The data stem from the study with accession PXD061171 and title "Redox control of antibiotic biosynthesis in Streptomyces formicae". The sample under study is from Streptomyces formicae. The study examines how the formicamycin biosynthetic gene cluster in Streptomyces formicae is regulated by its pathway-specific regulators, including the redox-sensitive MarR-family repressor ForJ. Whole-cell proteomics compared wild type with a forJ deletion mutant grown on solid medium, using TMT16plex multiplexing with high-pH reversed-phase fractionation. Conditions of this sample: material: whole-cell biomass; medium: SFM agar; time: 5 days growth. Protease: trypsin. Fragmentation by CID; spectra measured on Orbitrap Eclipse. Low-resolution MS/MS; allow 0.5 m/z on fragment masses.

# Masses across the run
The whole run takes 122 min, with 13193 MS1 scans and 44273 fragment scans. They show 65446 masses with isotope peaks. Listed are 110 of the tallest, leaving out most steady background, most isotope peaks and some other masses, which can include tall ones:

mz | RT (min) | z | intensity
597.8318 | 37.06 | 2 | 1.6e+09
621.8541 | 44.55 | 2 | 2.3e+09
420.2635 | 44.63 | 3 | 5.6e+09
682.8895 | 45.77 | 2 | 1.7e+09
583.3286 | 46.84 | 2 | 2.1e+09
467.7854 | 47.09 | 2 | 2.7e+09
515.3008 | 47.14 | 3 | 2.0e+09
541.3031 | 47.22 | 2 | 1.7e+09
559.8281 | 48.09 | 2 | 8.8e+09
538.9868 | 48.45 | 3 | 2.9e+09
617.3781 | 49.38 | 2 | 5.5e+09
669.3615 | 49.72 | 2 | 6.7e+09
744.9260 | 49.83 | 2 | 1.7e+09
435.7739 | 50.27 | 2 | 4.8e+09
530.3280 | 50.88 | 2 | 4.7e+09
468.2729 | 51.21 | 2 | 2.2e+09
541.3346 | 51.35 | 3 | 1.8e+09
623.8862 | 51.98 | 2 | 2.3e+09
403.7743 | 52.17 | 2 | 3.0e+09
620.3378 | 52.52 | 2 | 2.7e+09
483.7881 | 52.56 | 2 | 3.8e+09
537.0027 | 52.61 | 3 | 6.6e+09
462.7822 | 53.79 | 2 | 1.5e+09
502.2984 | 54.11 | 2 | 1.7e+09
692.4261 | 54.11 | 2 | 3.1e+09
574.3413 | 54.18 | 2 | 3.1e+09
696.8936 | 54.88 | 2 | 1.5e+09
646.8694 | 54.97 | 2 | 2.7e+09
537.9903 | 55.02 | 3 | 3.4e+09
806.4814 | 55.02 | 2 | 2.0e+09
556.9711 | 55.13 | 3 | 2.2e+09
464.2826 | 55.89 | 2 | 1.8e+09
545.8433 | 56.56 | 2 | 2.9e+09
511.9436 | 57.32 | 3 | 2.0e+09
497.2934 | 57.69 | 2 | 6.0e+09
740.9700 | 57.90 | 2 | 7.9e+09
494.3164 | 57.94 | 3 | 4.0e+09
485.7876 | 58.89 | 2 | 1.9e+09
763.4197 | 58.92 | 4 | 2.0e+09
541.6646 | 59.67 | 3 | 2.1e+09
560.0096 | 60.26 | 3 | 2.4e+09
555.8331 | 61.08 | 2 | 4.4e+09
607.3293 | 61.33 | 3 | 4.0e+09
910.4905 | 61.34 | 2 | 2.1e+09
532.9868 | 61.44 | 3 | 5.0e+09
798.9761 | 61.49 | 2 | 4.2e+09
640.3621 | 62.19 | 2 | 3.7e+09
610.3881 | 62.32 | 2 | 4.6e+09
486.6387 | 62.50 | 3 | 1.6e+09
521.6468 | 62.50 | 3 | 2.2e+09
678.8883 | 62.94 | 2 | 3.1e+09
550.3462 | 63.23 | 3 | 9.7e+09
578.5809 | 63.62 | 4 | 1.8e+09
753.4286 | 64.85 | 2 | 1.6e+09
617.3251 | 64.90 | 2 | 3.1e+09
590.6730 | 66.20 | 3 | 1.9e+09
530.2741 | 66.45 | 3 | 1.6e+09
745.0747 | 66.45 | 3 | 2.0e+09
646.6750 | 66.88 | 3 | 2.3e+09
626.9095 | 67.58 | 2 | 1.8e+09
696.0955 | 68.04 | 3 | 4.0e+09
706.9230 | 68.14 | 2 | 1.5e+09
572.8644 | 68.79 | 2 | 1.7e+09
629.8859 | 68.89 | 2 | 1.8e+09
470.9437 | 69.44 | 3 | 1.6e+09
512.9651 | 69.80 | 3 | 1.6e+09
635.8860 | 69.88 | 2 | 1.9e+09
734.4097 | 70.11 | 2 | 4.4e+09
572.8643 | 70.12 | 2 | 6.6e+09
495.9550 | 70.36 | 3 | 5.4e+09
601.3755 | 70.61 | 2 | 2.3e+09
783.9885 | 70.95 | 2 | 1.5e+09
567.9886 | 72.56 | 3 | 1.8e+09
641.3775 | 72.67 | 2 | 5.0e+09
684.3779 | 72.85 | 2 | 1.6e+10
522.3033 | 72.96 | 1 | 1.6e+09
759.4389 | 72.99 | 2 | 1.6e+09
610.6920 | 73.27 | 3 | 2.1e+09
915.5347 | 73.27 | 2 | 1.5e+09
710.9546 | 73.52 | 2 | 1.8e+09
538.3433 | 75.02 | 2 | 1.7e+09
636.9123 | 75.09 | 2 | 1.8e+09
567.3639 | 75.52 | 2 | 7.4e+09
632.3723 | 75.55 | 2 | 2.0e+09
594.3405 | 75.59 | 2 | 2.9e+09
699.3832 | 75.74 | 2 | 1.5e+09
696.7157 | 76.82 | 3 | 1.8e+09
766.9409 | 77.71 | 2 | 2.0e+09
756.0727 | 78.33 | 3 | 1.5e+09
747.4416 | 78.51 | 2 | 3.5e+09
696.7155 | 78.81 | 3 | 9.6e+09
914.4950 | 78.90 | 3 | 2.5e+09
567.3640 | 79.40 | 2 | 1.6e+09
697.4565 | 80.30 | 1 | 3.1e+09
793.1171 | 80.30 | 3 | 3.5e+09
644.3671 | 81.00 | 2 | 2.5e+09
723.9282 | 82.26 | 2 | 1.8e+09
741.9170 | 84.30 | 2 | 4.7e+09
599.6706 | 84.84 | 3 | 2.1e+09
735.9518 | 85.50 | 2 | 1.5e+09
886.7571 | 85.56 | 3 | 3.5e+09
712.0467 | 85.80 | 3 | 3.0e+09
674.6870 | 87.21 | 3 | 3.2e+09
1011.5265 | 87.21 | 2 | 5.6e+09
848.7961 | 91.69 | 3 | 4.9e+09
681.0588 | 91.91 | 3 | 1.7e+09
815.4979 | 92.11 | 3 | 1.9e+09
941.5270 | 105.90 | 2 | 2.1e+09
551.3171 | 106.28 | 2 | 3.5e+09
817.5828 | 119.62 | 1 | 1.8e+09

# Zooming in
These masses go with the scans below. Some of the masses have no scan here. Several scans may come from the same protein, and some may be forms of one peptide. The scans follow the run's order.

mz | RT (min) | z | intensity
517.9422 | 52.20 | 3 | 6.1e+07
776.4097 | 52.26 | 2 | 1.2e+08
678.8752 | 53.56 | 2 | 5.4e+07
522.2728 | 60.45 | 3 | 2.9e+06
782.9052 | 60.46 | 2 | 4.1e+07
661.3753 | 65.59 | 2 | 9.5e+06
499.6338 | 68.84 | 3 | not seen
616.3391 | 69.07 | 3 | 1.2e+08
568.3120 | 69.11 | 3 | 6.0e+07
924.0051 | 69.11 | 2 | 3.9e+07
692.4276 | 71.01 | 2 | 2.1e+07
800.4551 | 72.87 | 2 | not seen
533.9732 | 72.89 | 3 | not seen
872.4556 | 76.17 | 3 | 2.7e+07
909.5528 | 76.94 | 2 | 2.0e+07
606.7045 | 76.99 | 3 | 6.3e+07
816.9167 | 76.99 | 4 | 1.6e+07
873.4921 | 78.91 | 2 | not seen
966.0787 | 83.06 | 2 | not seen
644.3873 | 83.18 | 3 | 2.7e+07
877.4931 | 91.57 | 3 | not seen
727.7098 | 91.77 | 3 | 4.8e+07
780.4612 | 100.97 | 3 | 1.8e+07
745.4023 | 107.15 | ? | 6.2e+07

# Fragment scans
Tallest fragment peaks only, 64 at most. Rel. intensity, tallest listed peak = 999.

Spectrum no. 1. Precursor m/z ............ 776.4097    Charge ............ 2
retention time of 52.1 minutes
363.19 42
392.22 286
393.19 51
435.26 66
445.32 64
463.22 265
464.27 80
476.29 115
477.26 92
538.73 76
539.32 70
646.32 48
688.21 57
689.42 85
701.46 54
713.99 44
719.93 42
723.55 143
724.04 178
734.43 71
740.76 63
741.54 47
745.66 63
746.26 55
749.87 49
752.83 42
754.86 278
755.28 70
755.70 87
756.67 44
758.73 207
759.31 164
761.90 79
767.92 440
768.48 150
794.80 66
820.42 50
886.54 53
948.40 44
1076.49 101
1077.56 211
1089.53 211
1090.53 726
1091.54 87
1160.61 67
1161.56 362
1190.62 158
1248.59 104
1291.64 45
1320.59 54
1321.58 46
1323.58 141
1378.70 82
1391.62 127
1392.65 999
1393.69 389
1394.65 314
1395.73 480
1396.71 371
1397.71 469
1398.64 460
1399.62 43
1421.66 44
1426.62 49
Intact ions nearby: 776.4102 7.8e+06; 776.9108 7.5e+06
Peak labels: [(363.19, "y3 +TSR"), (476.29, "y4 +I"), (1089.53, "y9"), (1160.61, "y10 +A"), (392.22, "b1 +[TMTpro]-S"), (463.22, "b2 +A"), (688.21, "b4 +PQ"), (1076.49, "b7 +MQE"), (445.32, "b2-H2O"), (435.26, "a2"), (393.19, "b1 isotope"), (464.27, "b2 isotope")]
Assignment: [TMTpro]-SAPQMQEITSR
How sure: 90%

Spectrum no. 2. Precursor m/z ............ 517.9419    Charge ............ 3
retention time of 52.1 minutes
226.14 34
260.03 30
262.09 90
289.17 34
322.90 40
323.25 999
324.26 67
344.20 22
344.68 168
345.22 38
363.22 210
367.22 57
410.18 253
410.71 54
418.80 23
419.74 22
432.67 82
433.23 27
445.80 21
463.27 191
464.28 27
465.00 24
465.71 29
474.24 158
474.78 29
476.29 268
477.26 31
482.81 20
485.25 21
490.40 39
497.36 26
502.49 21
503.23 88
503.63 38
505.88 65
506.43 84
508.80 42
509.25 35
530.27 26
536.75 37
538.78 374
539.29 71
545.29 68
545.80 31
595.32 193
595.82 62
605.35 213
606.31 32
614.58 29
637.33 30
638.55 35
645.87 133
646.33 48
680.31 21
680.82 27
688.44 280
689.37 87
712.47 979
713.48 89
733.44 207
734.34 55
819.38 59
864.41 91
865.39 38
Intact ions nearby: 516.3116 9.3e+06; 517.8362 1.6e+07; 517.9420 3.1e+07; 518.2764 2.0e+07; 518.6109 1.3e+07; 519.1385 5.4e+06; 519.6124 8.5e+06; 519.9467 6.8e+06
The same neutral mass as scan 1, at another charge and at about the same time. Recurring here: that scan's b2, b4, y3 and y4.
Peak labels: [(262.09, "y2 +SR"), (363.22, "y3 +T"), (476.29, "y4 +I"), (605.35, "y5 +E"), (733.44, "y6 +Q"), (367.22, "y6^2+"), (864.41, "y7 +M"), (432.67, "y7^2+"), (545.29, "y9^2+ +PQ"), (463.27, "b2 +[TMTpro]-SA"), (688.44, "b4 +PQ"), (344.68, "b4^2+"), (819.38, "b5 +M"), (410.18, "b5^2+"), (474.24, "b6^2+ +Q"), (538.78, "b7^2+ +E"), (595.32, "b8^2+ +I"), (645.87, "b9^2+ +T"), (345.22, "y3-H2O"), (464.28, "b2 isotope"), (477.26, "y4 isotope"), (606.31, "y5 isotope"), (734.34, "y6 isotope"), (865.39, "y7 isotope")]
Assignment: [TMTpro]-SAPQMQEITSR
How sure: 99%

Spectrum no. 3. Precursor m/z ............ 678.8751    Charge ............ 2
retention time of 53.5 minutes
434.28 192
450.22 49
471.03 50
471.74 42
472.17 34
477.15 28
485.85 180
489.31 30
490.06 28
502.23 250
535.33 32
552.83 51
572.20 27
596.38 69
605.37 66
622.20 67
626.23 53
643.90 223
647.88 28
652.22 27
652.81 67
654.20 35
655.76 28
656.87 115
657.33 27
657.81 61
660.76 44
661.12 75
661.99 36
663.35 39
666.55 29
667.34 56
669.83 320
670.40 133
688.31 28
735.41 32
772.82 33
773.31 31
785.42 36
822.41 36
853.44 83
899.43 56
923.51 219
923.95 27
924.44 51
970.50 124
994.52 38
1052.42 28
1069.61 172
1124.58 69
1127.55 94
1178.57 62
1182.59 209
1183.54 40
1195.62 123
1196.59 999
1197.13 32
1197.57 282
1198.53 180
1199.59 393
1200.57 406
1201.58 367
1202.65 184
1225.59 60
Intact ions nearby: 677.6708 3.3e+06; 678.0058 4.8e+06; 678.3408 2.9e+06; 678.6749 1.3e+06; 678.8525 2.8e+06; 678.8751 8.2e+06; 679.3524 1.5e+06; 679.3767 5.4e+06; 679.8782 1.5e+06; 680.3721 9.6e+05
Peak labels: [(735.41, "y6"), (822.41, "y7 +S"), (923.51, "y8 +T"), (434.28, "b1 +[TMTpro]-E"), (535.33, "b2 +T"), (785.42, "b4 +SY"), (899.43, "b5 +N"), (970.50, "b6 +A"), (1069.61, "b7 +V"), (1182.59, "b8 +I"), (669.83, "parent-H2O^2+"), (1183.54, "b8 isotope")]
Assignment: [TMTpro]-ETSYNAVIR
How sure: 99%

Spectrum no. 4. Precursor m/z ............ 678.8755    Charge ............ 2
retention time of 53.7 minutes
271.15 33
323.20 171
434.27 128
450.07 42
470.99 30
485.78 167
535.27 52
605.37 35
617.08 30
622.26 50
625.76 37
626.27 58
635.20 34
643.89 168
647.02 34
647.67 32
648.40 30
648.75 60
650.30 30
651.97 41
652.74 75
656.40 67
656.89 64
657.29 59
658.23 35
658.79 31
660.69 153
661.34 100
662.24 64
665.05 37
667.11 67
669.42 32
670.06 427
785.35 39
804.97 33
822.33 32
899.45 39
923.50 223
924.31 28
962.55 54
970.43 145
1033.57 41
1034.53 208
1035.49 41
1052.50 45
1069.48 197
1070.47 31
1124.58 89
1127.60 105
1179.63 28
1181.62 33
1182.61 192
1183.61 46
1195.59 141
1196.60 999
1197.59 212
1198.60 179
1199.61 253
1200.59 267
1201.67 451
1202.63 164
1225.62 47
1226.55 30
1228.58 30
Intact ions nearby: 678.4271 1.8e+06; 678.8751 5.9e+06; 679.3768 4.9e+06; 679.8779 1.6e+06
Same precursor as scan 3 and at about the same time. Recurring here: that scan's b1, b2, b4, b5, b6, b7, b8 and y8.
Peak labels: [(923.50, "y8"), (434.27, "b1 +[TMTpro]-E"), (535.27, "b2 +T"), (622.26, "b3 +S"), (785.35, "b4 +Y"), (899.45, "b5 +N"), (970.43, "b6 +A"), (1069.48, "b7 +V"), (1182.61, "b8 +I"), (271.15, "y2-NH3"), (1052.50, "b7-NH3"), (670.06, "parent-H2O^2+"), (924.31, "y8 isotope"), (1070.47, "b7 isotope"), (1183.61, "b8 isotope")]
Assignment: [TMTpro]-ETSYNAVIR
How sure: 99%

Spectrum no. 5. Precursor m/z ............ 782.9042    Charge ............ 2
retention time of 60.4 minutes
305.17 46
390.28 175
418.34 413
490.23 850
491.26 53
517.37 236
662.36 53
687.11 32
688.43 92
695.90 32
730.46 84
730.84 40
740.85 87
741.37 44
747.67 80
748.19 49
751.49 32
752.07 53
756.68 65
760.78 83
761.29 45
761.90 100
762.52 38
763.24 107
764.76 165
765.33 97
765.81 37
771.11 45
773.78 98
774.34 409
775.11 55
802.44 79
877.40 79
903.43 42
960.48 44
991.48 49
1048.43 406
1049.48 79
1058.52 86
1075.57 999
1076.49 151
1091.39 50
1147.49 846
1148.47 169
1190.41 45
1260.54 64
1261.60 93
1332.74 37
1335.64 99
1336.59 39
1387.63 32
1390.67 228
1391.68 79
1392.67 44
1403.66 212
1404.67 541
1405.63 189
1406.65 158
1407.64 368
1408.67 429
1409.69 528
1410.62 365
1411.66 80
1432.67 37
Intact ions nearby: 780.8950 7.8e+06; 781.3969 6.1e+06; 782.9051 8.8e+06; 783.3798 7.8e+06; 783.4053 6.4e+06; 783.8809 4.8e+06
Peak labels: [(490.23, "y3 +WER"), (662.36, "y5 +GD"), (763.24, "y6 +T"), (877.40, "y7 +N"), (991.48, "y8 +N"), (1048.43, "y9 +G"), (1147.49, "y10 +V"), (418.34, "b1 +[TMTpro]-I"), (517.37, "b2 +V"), (688.43, "b4 +GN"), (802.44, "b5 +N"), (903.43, "b6 +T"), (960.48, "b7 +G"), (1075.57, "b8 +D"), (1261.60, "b9 +W"), (1390.67, "b10 +E"), (1058.52, "b8-NH3"), (390.28, "a1"), (774.34, "parent-H2O^2+"), (491.26, "y3 isotope"), (1049.48, "y9 isotope"), (1076.49, "b8 isotope"), (1148.47, "y10 isotope"), (1391.68, "b10 isotope")]
Assignment: [TMTpro]-IVGNNTGDWER
How sure: 99%

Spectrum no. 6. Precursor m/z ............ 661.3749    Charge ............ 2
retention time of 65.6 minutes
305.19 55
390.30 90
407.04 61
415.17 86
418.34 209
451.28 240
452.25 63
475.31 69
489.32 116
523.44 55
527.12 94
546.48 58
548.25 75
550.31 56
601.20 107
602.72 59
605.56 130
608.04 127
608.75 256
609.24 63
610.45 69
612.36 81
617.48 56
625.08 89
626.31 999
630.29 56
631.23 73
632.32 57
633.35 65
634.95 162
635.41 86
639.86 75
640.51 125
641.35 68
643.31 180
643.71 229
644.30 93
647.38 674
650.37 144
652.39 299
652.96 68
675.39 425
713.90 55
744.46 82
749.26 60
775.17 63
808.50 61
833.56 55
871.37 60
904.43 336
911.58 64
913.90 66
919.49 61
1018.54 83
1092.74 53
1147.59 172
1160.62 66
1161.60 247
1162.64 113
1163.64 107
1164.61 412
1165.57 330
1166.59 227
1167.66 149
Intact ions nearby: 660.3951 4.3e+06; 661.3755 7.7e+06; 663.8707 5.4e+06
Peak labels: [(550.31, "y4"), (647.38, "y5 +P"), (904.43, "y8 +AGE"), (418.34, "b1 +[TMTpro]-I"), (489.32, "b2 +A"), (546.48, "b3 +G"), (675.39, "b4 +E"), (919.49, "b6 +PF"), (1018.54, "b7 +V"), (1147.59, "b8 +E"), (630.29, "y5-NH3"), (390.30, "a1"), (744.46, "a5"), (652.39, "parent-H2O^2+")]
Assignment: [TMTpro]-IAGEPFVER
How sure: 99%

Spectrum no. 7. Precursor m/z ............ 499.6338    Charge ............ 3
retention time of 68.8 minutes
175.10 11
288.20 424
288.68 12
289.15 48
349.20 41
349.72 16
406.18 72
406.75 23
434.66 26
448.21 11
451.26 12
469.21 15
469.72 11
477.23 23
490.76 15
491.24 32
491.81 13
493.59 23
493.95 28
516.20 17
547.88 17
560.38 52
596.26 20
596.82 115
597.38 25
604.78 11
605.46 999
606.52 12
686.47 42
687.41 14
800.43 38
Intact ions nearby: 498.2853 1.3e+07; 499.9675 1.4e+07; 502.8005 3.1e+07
Peak labels: [(288.20, "y2 +IR"), (686.47, "y6"), (800.43, "y7 +N"), (560.38, "b3 +[TMTpro]-ALA"), (349.20, "b4^2+ +H"), (406.18, "b5^2+ +N"), (434.66, "b6^2+ +G"), (491.24, "b7^2+ +L"), (605.46, "b9^2+ +LD"), (596.26, "b9-H2O^2+"), (493.95, "parent-H2O^3+"), (687.41, "y6 isotope")]
Assignment: [TMTpro]-ALAHNGLLDIR
How sure: 99%

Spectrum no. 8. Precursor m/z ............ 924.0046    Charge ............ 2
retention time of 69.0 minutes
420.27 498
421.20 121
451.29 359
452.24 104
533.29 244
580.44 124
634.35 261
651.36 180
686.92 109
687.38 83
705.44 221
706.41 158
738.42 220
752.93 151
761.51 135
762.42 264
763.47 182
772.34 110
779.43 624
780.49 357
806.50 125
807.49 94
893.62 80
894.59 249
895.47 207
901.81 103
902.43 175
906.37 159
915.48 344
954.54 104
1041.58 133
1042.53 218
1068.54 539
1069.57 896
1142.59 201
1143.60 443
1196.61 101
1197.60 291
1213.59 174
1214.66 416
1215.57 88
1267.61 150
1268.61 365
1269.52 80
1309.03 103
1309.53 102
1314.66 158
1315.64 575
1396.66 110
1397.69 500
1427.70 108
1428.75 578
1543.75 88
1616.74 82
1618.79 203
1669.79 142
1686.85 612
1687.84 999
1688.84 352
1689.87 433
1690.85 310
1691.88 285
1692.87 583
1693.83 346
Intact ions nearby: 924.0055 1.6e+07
Peak labels: [(451.29, "y1 +K[TMTpro]"), (580.44, "y2 +E"), (651.36, "y3 +A"), (779.43, "y4 +Q"), (894.59, "y5 +D"), (1041.58, "y6 +F"), (1142.59, "y7 +T"), (1213.59, "y8 +A"), (1314.66, "y9 +T"), (1427.70, "y10 +I"), (420.27, "b1 +[TMTpro]-D"), (533.29, "b2 +I"), (634.35, "b3 +T"), (705.44, "b4 +A"), (806.50, "b5 +T"), (1068.54, "b7 +FD"), (1196.61, "b8 +Q"), (1267.61, "b9 +A"), (1396.66, "b10 +E"), (761.51, "y4-H2O"), (762.42, "y4-NH3"), (687.38, "b4-H2O"), (421.20, "b1 isotope"), (452.24, "y1 isotope"), (780.49, "y4 isotope")]
Assignment: [TMTpro]-DITATFDQAEK[TMTpro]
How sure: 99%

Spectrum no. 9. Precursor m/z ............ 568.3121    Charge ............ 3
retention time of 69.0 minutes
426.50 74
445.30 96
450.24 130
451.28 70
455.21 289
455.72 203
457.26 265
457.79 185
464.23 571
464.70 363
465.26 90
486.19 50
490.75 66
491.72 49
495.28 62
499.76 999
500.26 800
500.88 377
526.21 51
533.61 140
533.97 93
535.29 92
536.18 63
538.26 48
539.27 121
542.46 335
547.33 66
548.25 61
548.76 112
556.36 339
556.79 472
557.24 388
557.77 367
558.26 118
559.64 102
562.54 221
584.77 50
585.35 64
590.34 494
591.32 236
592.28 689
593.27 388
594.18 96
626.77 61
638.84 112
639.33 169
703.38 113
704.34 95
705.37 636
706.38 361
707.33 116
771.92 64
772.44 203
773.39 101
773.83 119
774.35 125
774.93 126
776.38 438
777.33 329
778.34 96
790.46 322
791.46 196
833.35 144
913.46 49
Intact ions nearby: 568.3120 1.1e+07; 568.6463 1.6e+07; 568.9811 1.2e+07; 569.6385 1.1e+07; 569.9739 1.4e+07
Peak labels: [(535.29, "y4"), (592.28, "y5 +G"), (705.37, "y6 +I"), (776.38, "y7 +A"), (913.46, "y8 +H"), (557.24, "y10^2+ +IS"), (590.34, "b3 +[TMTpro]-IGD"), (703.38, "b4 +I"), (790.46, "b5 +S"), (464.23, "b6^2+ +H"), (499.76, "b7^2+ +A"), (556.79, "b8^2+ +I"), (584.77, "b9^2+ +G"), (772.44, "b5-H2O"), (455.21, "b6-H2O^2+"), (490.75, "b7-H2O^2+"), (547.33, "b8-H2O^2+"), (457.26, "y8^2+ or b2-H2O"), (591.32, "b3 isotope"), (706.38, "y6 isotope"), (773.39, "b5-H2O isotope"), (791.46, "b5 isotope")]
Assignment: [TMTpro]-IGDISHAIGTVC[Carbamidomethyl]R
How sure: 99%

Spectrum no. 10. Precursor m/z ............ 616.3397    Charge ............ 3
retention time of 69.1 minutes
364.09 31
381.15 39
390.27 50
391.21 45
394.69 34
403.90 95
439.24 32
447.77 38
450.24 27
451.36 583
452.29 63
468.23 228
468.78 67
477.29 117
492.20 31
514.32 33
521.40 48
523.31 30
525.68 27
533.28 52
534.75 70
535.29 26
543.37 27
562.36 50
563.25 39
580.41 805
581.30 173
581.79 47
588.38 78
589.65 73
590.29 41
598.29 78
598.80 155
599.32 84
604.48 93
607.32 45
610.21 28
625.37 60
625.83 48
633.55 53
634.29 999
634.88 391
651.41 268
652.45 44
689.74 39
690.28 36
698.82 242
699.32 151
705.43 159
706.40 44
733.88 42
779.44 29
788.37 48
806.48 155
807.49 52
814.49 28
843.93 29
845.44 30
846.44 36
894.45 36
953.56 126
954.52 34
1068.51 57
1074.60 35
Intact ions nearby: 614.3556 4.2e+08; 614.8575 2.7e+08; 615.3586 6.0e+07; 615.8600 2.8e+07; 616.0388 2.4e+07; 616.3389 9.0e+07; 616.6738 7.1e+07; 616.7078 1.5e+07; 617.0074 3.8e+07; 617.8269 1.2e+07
Same neutral mass as scan 8, in a different charge state and at about the same time. Shared peaks include that scan's b4, b5, b7, y1, y2, y3, y4 and y5.
Peak labels: [(451.36, "y1 +K[TMTpro]"), (580.41, "y2 +E"), (651.41, "y3 +A"), (779.44, "y4 +Q"), (894.45, "y5 +D"), (447.77, "y5^2+"), (521.40, "y6^2+ +F"), (607.32, "y8^2+ +AT"), (533.28, "b2 +[TMTpro]-DI"), (705.43, "b4 +TA"), (806.48, "b5 +T"), (403.90, "b5^2+"), (953.56, "b6 +F"), (477.29, "b6^2+"), (1068.51, "b7 +D"), (534.75, "b7^2+"), (698.82, "b10^2+ +QAE"), (562.36, "y2-H2O"), (468.23, "b6-H2O^2+"), (634.29, "b9^2+ or b3"), (452.29, "y1 isotope"), (581.30, "y2 isotope"), (652.45, "y3 isotope"), (706.40, "b4 isotope"), (807.49, "b5 isotope"), (954.52, "b6 isotope")]
Assignment: [TMTpro]-DITATFDQAEK[TMTpro]
How sure: 99%

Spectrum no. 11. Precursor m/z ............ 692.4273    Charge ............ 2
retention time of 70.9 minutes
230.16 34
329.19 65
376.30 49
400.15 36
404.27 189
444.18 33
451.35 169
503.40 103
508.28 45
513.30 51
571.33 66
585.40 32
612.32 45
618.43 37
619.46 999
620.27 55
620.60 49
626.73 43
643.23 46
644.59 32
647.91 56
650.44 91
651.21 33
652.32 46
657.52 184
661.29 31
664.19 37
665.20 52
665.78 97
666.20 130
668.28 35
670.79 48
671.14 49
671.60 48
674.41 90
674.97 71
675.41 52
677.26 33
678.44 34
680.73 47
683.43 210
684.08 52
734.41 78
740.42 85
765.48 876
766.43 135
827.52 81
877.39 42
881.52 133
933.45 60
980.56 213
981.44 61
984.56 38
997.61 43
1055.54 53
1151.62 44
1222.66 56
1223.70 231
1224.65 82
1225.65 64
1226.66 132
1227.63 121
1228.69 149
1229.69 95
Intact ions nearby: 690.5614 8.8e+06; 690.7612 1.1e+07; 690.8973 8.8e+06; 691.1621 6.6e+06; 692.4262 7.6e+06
Peak labels: [(451.35, "y1 +K[TMTpro]"), (619.46, "y3 +PA"), (734.41, "y4 +D"), (881.52, "y5 +F"), (980.56, "y6 +V"), (404.27, "b1 +[TMTpro]-V"), (503.40, "b2 +V"), (650.44, "b3 +F"), (765.48, "b4 +D"), (933.45, "b6 +PA"), (376.30, "a1"), (683.43, "parent-H2O^2+"), (620.27, "y3 isotope"), (766.43, "b4 isotope"), (981.44, "y6 isotope")]
Assignment: [TMTpro]-VVFDPAK[TMTpro]
How sure: 98%

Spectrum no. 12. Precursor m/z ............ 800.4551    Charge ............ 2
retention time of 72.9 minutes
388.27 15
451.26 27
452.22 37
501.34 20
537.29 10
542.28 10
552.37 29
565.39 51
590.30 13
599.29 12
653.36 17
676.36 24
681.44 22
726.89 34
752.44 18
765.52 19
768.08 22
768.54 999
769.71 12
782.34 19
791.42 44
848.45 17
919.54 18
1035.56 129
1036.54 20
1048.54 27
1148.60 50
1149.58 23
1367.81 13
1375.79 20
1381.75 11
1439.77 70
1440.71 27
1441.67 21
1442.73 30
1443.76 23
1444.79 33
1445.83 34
Peak labels: [(451.26, "y1 +K[TMTpro]"), (552.37, "y2 +T"), (681.44, "y3 +E"), (1035.56, "y6 +PWA"), (1148.60, "y7 +L"), (452.22, "b1 +[TMTpro]-M[Oxidation]"), (565.39, "b2 +L"), (848.45, "b4 +PW"), (919.54, "b5 +A"), (1048.54, "b6 +E"), (1149.58, "b7 +T"), (537.29, "a2"), (791.42, "parent-H2O^2+"), (1036.54, "y6 isotope")]
Assignment: [TMTpro]-M[Oxidation]LPWAETK[TMTpro]
How sure: 99%

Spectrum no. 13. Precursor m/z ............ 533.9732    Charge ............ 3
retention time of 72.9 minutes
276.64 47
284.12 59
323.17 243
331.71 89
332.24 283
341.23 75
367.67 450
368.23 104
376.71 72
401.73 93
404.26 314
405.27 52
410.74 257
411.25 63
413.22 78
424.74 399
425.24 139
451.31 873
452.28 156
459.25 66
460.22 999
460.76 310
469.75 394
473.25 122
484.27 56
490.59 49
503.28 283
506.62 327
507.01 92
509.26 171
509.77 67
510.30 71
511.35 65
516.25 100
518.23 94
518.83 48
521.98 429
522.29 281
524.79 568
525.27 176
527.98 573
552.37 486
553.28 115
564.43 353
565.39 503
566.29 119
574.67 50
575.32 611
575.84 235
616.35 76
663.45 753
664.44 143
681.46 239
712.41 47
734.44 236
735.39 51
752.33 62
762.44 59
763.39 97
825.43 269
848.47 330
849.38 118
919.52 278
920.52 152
The same neutral mass as scan 12, at another charge and at about the same time. Shared peaks include that scan's b2, b4, b5, y1, y2 and y3.
Peak labels: [(451.31, "y1 +K[TMTpro]"), (552.37, "y2 +T"), (681.46, "y3 +E"), (341.23, "y3^2+"), (752.33, "y4 +A"), (376.71, "y4^2+"), (469.75, "y5^2+ +W"), (518.23, "y6^2+ +P"), (565.39, "b2 +[TMTpro]-M[Oxidation]L"), (848.47, "b4 +PW"), (424.74, "b4^2+"), (919.52, "b5 +A"), (460.22, "b5^2+"), (524.79, "b6^2+ +E"), (734.44, "y4-H2O"), (509.26, "y6-H2O^2+"), (575.32, "b7^2+ or y7^2+"), (527.98, "parent-H2O^3+"), (553.28, "y2 isotope"), (566.29, "b2 isotope"), (849.38, "b4 isotope"), (920.52, "b5 isotope")]
Assignment: [TMTpro]-M[Oxidation]LPWAETK[TMTpro]
How sure: 99%

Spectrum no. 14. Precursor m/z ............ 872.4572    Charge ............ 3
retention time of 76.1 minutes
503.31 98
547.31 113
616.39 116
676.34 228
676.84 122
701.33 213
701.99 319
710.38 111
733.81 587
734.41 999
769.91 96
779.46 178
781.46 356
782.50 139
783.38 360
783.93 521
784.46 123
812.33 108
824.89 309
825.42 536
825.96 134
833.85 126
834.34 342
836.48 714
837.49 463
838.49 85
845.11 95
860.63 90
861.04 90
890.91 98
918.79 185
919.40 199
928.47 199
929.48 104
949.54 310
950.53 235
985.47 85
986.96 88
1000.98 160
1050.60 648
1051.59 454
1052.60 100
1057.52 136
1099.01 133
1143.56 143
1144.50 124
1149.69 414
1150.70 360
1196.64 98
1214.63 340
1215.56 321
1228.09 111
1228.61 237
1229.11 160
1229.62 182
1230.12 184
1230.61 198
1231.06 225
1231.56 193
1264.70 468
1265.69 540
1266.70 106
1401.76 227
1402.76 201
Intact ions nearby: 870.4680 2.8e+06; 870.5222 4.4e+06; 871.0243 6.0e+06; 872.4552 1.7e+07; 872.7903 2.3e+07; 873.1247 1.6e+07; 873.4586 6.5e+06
Peak labels: [(503.31, "y4"), (616.39, "y5 +L"), (779.46, "y6 +Y"), (836.48, "y7 +G"), (949.54, "y8 +I"), (1050.60, "y9 +T"), (1149.69, "y10 +V"), (1264.70, "y11 +D"), (1401.76, "y12 +H"), (701.33, "y12^2+"), (547.31, "b2 +[TMTpro]-NQ"), (710.38, "b3 +Y"), (781.46, "b4 +A"), (928.47, "b5 +F"), (985.47, "b6 +G"), (1143.56, "b8 +GT"), (1214.63, "b9 +A"), (676.34, "b10^2+ +H"), (733.81, "b11^2+ +D"), (783.38, "b12^2+ +V"), (834.34, "b13^2+ +T"), (1000.98, "b16^2+ +IGY"), (1057.52, "b17^2+ +L"), (1196.64, "b9-H2O"), (824.89, "b13-H2O^2+"), (782.50, "b4 isotope"), (837.49, "y7 isotope"), (929.48, "b5 isotope"), (950.53, "y8 isotope"), (1051.59, "y9 isotope"), (1144.50, "b8 isotope"), (1150.70, "y10 isotope"), (1215.56, "b9 isotope"), (1402.76, "y12 isotope")]
Assignment: [TMTpro]-NQYAFGGTAHDVTIGYLTVQR
How sure: 99%

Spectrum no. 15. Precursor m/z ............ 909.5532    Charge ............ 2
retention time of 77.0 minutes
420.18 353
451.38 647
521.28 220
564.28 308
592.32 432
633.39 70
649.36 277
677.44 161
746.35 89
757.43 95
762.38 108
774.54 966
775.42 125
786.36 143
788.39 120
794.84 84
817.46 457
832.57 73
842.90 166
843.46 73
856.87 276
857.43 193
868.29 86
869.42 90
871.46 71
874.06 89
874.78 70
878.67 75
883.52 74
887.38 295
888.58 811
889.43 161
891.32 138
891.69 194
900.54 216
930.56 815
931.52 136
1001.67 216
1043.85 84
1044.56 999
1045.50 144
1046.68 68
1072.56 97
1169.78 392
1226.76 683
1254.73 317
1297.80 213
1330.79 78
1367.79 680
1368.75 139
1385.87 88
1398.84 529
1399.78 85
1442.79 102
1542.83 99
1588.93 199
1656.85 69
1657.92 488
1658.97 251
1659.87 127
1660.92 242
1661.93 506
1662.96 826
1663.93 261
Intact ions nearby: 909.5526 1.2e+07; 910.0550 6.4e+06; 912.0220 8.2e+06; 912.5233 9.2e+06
Peak labels: [(451.38, "y1 +K[TMTpro]"), (677.44, "y3 +LL"), (774.54, "y4 +P"), (888.58, "y5 +N"), (1001.67, "y6 +I"), (1072.56, "y7 +A"), (1169.78, "y8 +P"), (1226.76, "y9 +G"), (1297.80, "y10 +A"), (1398.84, "y11 +T"), (420.18, "b1 +[TMTpro]-D"), (521.28, "b2 +T"), (592.32, "b3 +A"), (649.36, "b4 +G"), (746.35, "b5 +P"), (817.46, "b6 +A"), (930.56, "b7 +I"), (1044.56, "b8 +N"), (1254.73, "b10 +PL"), (1367.79, "b11 +L"), (757.43, "y4-NH3"), (871.46, "y5-NH3"), (564.28, "a3 or y2"), (900.54, "parent-H2O^2+"), (775.42, "y4 isotope"), (889.43, "y5 isotope"), (931.52, "b7 isotope"), (1045.50, "b8 isotope"), (1368.75, "b11 isotope"), (1399.78, "y11 isotope")]
Assignment: [TMTpro]-DTAGPAINPLLK[TMTpro]
How sure: 99%

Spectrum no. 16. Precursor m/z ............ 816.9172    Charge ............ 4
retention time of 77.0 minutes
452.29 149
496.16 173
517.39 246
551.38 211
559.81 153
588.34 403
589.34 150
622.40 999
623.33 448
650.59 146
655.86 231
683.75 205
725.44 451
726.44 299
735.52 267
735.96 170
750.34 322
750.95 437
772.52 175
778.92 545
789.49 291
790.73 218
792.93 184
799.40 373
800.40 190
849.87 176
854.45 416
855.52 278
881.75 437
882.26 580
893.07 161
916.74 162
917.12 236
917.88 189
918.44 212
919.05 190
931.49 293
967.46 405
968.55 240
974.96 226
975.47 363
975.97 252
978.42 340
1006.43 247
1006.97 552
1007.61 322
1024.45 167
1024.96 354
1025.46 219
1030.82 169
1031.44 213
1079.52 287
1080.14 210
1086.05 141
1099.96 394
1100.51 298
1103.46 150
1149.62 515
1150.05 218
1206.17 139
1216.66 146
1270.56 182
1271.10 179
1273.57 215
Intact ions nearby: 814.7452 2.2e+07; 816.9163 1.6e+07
Peak labels: [(517.39, "y4"), (588.34, "y5 +A"), (725.44, "y6 +H"), (854.45, "y7 +E"), (967.46, "y8 +I"), (918.44, "y16^2+"), (975.47, "y17^2+ +N[Deamidated]"), (1024.96, "y18^2+ +V"), (778.92, "y21^3+ +EGV"), (1273.57, "y23^2+ +PD"), (881.75, "y24^3+ +P"), (452.29, "b1 +[TMTpro]-F"), (551.38, "b2 +V"), (622.40, "b3 +A"), (931.49, "b6 +PPD"), (1216.66, "b9 +EGV"), (978.42, "b16^2+"), (1006.97, "b17^2+ +G"), (1099.96, "b18^2+ +W"), (1149.62, "b19^2+ +V"), (1206.17, "b20^2+ +I"), (1270.56, "b21^2+ +E"), (589.34, "y5 isotope"), (623.33, "b3 isotope"), (855.52, "y7 isotope"), (968.55, "y8 isotope")]
Assignment: [TMTpro]-FVAPPDEGVVN[Deamidated]HDSADGWVIEHATIQR
How sure: 80%
Competing matches: [TMTpro]-FVAPPDEGVVNHDSADGWVIEHATIQR as its M+1 isotope (10%)

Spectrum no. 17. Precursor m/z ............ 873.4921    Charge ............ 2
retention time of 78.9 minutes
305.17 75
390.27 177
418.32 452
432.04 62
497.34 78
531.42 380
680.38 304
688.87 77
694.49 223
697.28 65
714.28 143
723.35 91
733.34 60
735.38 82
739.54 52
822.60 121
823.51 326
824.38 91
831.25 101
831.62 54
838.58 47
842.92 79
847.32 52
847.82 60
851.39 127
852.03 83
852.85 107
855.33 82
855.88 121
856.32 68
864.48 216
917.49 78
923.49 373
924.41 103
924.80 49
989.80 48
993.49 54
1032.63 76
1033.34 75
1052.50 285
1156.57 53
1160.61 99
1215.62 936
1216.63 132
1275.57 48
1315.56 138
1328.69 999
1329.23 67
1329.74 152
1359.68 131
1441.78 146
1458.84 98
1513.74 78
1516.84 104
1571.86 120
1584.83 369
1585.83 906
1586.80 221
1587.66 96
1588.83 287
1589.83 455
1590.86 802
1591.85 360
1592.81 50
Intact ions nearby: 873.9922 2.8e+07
Against scan 4, the neutral mass is about 389.23 Da heavier. The peaks in common include scan 4's y8. Moved by the same mass: that scan's b1 to 823.51 (b4 here), b6 to 1359.68 (b9 here), b7 to 1458.84 (b10 here), b8 to 1571.86 (b11 here).
Peak labels: [(735.38, "y6"), (822.60, "y7 +S"), (923.49, "y8 +T"), (1052.50, "y9 +E"), (1215.62, "y10 +Y"), (1328.69, "y11 +I"), (418.32, "b1 +[TMTpro]-L"), (531.42, "b2 +I"), (694.49, "b3 +Y"), (823.51, "b4 +E"), (1359.68, "b9"), (1458.84, "b10 +V"), (1571.86, "b11 +I"), (993.49, "b6-H2O"), (1156.57, "b7-H2O"), (1441.78, "b10-NH3"), (390.27, "a1"), (864.48, "parent-H2O^2+"), (824.38, "b4 isotope"), (924.41, "y8 isotope"), (1216.63, "y10 isotope")]
Assignment: [TMTpro]-LIYETSYNAVIR
How sure: 99%

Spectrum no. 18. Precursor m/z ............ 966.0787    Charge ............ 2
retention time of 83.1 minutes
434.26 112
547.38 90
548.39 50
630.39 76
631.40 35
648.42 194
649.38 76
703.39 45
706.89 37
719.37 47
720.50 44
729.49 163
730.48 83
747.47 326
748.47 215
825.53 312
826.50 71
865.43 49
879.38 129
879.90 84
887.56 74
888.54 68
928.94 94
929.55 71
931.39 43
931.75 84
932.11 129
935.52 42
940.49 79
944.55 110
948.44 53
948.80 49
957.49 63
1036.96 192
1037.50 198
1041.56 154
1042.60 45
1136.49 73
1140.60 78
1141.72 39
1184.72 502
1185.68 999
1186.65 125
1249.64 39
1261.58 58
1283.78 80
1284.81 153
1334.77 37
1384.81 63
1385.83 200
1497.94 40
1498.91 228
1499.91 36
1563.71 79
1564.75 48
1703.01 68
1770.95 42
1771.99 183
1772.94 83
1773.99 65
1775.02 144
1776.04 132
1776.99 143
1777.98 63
Peak labels: [(887.56, "y8"), (1184.72, "y11 +PTV"), (1283.78, "y12 +V"), (1384.81, "y13 +T"), (1497.94, "y14 +L"), (434.26, "b1 +[TMTpro]-E"), (547.38, "b2 +L"), (648.42, "b3 +T"), (747.47, "b4 +V"), (630.39, "b3-H2O"), (729.49, "b4-H2O"), (649.38, "b3 isotope"), (730.48, "b4-H2O isotope")]
Assignment: [TMTpro]-ELTVPTVGQTVILTR
How sure: 90%

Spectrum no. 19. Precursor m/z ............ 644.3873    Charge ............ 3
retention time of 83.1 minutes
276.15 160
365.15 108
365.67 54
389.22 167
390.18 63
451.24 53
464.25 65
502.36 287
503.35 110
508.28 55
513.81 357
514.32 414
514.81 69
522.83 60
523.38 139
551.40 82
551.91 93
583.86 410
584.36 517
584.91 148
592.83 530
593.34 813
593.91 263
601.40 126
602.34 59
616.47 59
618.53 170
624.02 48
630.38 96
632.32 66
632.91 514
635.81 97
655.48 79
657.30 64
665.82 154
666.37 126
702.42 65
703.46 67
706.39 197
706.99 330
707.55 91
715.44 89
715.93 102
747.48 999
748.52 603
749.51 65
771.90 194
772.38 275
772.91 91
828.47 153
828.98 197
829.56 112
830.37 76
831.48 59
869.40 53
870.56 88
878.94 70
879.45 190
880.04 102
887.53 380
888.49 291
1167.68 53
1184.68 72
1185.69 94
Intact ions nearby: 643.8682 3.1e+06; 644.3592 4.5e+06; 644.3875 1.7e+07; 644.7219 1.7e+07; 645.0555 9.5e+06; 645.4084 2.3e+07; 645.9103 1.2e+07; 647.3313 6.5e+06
The same neutral mass as scan 18, at another charge and at about the same time. The peaks in common include scan 18's b4, y8 and y11.
Peak labels: [(276.15, "y2 +TR"), (389.22, "y3 +L"), (502.36, "y4 +I"), (601.40, "y5 +V"), (702.42, "y6 +T"), (887.53, "y8 +GQ"), (1184.68, "y11 +PTV"), (593.34, "y11^2+"), (747.48, "b4"), (522.83, "b7^2+ +PTV"), (551.40, "b8^2+ +G"), (665.82, "b10^2+ +QT"), (715.44, "b11^2+ +V"), (772.38, "b12^2+ +I"), (828.98, "b13^2+ +L"), (879.45, "b14^2+ +T"), (1167.68, "y11-NH3"), (583.86, "y11-H2O^2+"), (630.38, "b3-H2O"), (513.81, "b7-H2O^2+"), (706.39, "b11-H2O^2+"), (390.18, "y3 isotope"), (503.35, "y4 isotope"), (602.34, "y5 isotope"), (748.52, "b4 isotope")]
Assignment: [TMTpro]-ELTVPTVGQTVILTR
How sure: 99%

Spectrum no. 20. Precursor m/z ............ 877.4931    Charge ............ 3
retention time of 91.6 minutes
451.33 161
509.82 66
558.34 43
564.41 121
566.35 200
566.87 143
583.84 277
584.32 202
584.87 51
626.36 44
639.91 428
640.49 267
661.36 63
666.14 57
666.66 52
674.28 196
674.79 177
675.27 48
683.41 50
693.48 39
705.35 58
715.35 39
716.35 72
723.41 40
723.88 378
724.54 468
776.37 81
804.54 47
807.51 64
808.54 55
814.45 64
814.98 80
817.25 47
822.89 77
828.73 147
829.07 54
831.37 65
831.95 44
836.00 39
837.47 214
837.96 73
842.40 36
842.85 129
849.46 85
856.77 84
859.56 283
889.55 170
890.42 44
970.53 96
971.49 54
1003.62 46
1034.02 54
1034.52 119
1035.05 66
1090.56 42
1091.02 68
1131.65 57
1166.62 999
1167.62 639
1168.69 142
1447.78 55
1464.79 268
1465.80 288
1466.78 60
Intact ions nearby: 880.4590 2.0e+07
Peak labels: [(451.33, "y1 +K[TMTpro]"), (564.41, "y2 +I"), (693.48, "y3 +E"), (807.51, "y4 +N"), (970.53, "y5 +Y"), (1166.62, "y7 +PV"), (583.84, "y7^2+"), (814.45, "y11^2+"), (705.35, "b4"), (776.37, "b5 +A"), (889.55, "b6 +L"), (1003.62, "b7 +N"), (1131.65, "b8 +Q"), (566.35, "b8^2+"), (639.91, "b9^2+ +F"), (683.41, "b10^2+ +S"), (1464.79, "b11 +V"), (1034.52, "b16^2+"), (1090.56, "b17^2+ +I"), (674.28, "b10-H2O^2+"), (1447.78, "b11-NH3"), (723.88, "b11-H2O^2+"), (890.42, "b6 isotope"), (971.49, "y5 isotope"), (1167.62, "y7 isotope"), (1465.80, "b11 isotope")]
Assignment: [TMTpro]-VSDVALNQFSVPVYNEIK[TMTpro]
How sure: 99%

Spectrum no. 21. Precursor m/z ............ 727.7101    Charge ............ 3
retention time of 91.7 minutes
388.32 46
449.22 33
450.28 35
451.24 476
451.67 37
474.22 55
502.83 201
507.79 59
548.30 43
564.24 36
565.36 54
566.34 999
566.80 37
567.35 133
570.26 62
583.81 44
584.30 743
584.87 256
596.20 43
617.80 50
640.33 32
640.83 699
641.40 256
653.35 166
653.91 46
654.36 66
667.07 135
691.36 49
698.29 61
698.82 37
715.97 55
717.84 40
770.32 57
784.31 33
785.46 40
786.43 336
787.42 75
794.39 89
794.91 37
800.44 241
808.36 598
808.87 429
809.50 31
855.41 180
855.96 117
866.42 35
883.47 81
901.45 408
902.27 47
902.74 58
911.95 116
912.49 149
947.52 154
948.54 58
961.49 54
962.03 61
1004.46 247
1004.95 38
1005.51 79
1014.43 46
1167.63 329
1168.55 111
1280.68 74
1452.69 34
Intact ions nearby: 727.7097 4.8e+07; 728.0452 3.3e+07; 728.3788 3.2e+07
Peak labels: [(451.24, "y1 +K[TMTpro]"), (566.34, "y2 +D"), (786.43, "y4 +GY"), (901.45, "y5 +D"), (1014.43, "y6 +I"), (507.79, "y6^2+"), (617.80, "y8^2+ +GY"), (691.36, "y9^2+ +F"), (653.35, "b3 +[TMTpro]-NAY"), (800.44, "b4 +F"), (947.52, "b5 +F"), (1004.46, "b6 +G"), (502.83, "b6^2+"), (1167.63, "b7 +Y"), (584.30, "b7^2+"), (1280.68, "b8 +I"), (640.83, "b8^2+"), (698.29, "b9^2+ +D"), (1452.69, "b10 +G"), (808.36, "b11^2+ +Y"), (548.30, "y2-H2O"), (883.47, "y5-H2O"), (717.84, "b10-H2O^2+"), (787.42, "y4 isotope"), (902.27, "y5 isotope"), (948.54, "b5 isotope"), (1168.55, "b7 isotope")]
Assignment: [TMTpro]-NAYFFGYIDGYDK[TMTpro]
How sure: 99%

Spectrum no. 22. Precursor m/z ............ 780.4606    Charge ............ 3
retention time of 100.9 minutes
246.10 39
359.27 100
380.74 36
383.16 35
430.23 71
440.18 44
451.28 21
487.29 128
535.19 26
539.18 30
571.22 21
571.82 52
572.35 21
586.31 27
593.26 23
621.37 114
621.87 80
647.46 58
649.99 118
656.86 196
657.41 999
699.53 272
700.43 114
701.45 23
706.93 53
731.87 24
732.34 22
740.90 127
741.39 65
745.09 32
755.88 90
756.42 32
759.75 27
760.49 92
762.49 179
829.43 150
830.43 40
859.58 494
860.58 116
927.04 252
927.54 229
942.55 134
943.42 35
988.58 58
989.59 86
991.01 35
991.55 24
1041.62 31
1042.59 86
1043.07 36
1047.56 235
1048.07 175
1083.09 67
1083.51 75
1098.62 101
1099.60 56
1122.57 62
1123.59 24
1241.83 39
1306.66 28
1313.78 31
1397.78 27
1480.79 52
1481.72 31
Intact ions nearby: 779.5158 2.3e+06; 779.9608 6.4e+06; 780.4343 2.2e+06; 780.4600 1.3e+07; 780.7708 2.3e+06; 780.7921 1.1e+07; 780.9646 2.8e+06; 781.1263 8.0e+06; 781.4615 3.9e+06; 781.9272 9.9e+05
Peak labels: [(246.10, "y2 +AR"), (359.27, "y3 +I"), (487.29, "y4 +Q"), (586.31, "y5 +V"), (700.43, "y6 +N"), (829.43, "y7 +E"), (942.55, "y8 +L"), (1041.62, "y9 +V"), (1098.62, "y10 +G"), (1480.79, "y14"), (740.90, "y14^2+"), (647.46, "b4"), (760.49, "b5 +L"), (859.58, "b6 +V"), (1241.83, "b10"), (621.37, "b10^2+"), (649.99, "b11^2+ +G"), (1397.78, "b12 +V"), (699.53, "b12^2+"), (755.88, "b13^2+ +L"), (927.04, "b16^2+ +ENV"), (991.01, "b17^2+ +Q"), (1047.56, "b18^2+ +I"), (1083.09, "b19^2+ +A"), (731.87, "y14-H2O^2+"), (701.45, "y6 isotope"), (830.43, "y7 isotope"), (860.58, "b6 isotope"), (943.42, "y8 isotope"), (1099.60, "y10 isotope"), (1481.72, "y14 isotope")]
Assignment: [TMTpro]-SAAILVPDAVGVLENVQIAR
How sure: 99%

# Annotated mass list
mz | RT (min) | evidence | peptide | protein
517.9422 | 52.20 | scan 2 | [TMTpro]-SAPQMQEITSR | cAMP-binding proteins-catabolite gene activator and regulatory subunit of cAMP-dependent protein kinase (A0A291Q1T7)
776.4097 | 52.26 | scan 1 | [TMTpro]-SAPQMQEITSR | cAMP-binding proteins-catabolite gene activator and regulatory subunit of cAMP-dependent protein kinase (A0A291Q1T7)
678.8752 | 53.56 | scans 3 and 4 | [TMTpro]-ETSYNAVIR | Lipoprotein (A0A291Q0Z9)
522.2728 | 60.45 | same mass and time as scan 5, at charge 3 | [TMTpro]-IVGNNTGDWER | Lipoprotein (A0A291Q0Z9)
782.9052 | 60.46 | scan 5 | [TMTpro]-IVGNNTGDWER | Lipoprotein (A0A291Q0Z9)
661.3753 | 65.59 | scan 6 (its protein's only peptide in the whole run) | [TMTpro]-IAGEPFVER | Lrp/AsnC family transcriptional regulator (A0ABY3WMV4) (rests on one peptide)
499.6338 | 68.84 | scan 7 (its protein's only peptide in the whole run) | [TMTpro]-ALAHNGLLDIR | FadR family transcriptional regulator (A0ABY3WV01) (rests on one peptide)
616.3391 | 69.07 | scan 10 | [TMTpro]-DITATFDQAEK[TMTpro] | Heme ABC transporter, cell surface heme and hemoprotein receptor HmuT (A0A291Q6W2)
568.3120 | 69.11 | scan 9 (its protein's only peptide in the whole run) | [TMTpro]-IGDISHAIGTVC[Carbamidomethyl]R | map (rests on one peptide)
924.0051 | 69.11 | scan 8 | [TMTpro]-DITATFDQAEK[TMTpro] | Heme ABC transporter, cell surface heme and hemoprotein receptor HmuT (A0A291Q6W2)
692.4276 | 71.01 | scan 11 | [TMTpro]-VVFDPAK[TMTpro] | Heme ABC transporter, cell surface heme and hemoprotein receptor HmuT (A0A291Q6W2)
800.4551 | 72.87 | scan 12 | [TMTpro]-M[Oxidation]LPWAETK[TMTpro] | cAMP-binding proteins-catabolite gene activator and regulatory subunit of cAMP-dependent protein kinase (A0A291Q1T7)
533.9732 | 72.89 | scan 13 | [TMTpro]-M[Oxidation]LPWAETK[TMTpro] | cAMP-binding proteins-catabolite gene activator and regulatory subunit of cAMP-dependent protein kinase (A0A291Q1T7)
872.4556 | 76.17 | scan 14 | [TMTpro]-NQYAFGGTAHDVTIGYLTVQR | Lipoprotein (A0A291Q0Z9)
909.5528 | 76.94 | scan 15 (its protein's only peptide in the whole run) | [TMTpro]-DTAGPAINPLLK[TMTpro] | hppA (rests on one peptide)
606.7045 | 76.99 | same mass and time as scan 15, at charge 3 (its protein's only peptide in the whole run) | [TMTpro]-DTAGPAINPLLK[TMTpro] | hppA (rests on one peptide)
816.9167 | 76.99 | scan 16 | [TMTpro]-FVAPPDEGVVN[Deamidated]HDSADGWVIEHATIQR (uncertain) | Lipoprotein (A0A291Q0Z9)
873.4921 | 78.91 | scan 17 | [TMTpro]-LIYETSYNAVIR | Lipoprotein (A0A291Q0Z9)
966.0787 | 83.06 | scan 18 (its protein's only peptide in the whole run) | [TMTpro]-ELTVPTVGQTVILTR | Cobalt-precorrin-4 C11-methyltransferase (A0A291QI35) (rests on one peptide)
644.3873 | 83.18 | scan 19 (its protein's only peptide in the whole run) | [TMTpro]-ELTVPTVGQTVILTR | Cobalt-precorrin-4 C11-methyltransferase (A0A291QI35) (rests on one peptide)
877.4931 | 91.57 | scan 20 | [TMTpro]-VSDVALNQFSVPVYNEIK[TMTpro] | Oligopeptide ABC transporter, periplasmic oligopeptide-binding protein OppA (A0A291QF59)
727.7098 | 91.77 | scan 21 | [TMTpro]-NAYFFGYIDGYDK[TMTpro] | Oligopeptide ABC transporter, periplasmic oligopeptide-binding protein OppA (A0A291QF59)
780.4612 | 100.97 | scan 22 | [TMTpro]-SAAILVPDAVGVLENVQIAR | cAMP-binding proteins-catabolite gene activator and regulatory subunit of cAMP-dependent protein kinase (A0A291Q1T7)
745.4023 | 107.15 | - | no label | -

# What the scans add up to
- Scans 1, 2, 12, 13 and 22: 3 peptides of cAMP-binding proteins-catabolite gene activator and regulatory subunit of cAMP-dependent protein kinase (KY5_0683, A0A291Q1T7). These scans cover residues 33-43, 48-55 and 448-467 of its 470 residues.
- Scans 3, 4, 5, 14, 16 and 17: 5 peptides of Lipoprotein (KY5_0159c, A0A291Q0Z9). These scans cover residues 127-174, 220-230 and 288-299 of its 513 residues.
- Scans 8, 10 and 11: 2 peptides of Heme ABC transporter, cell surface heme and hemoprotein receptor HmuT (KY5_2270, A0A291Q6W2). These scans cover residues 101-111 and 157-163 of its 337 residues.
- Scans 20 and 21: 2 peptides of Oligopeptide ABC transporter, periplasmic oligopeptide-binding protein OppA (KY5_5224, A0A291QF59). These scans cover residues 134-146 and 524-541 of its 543 residues.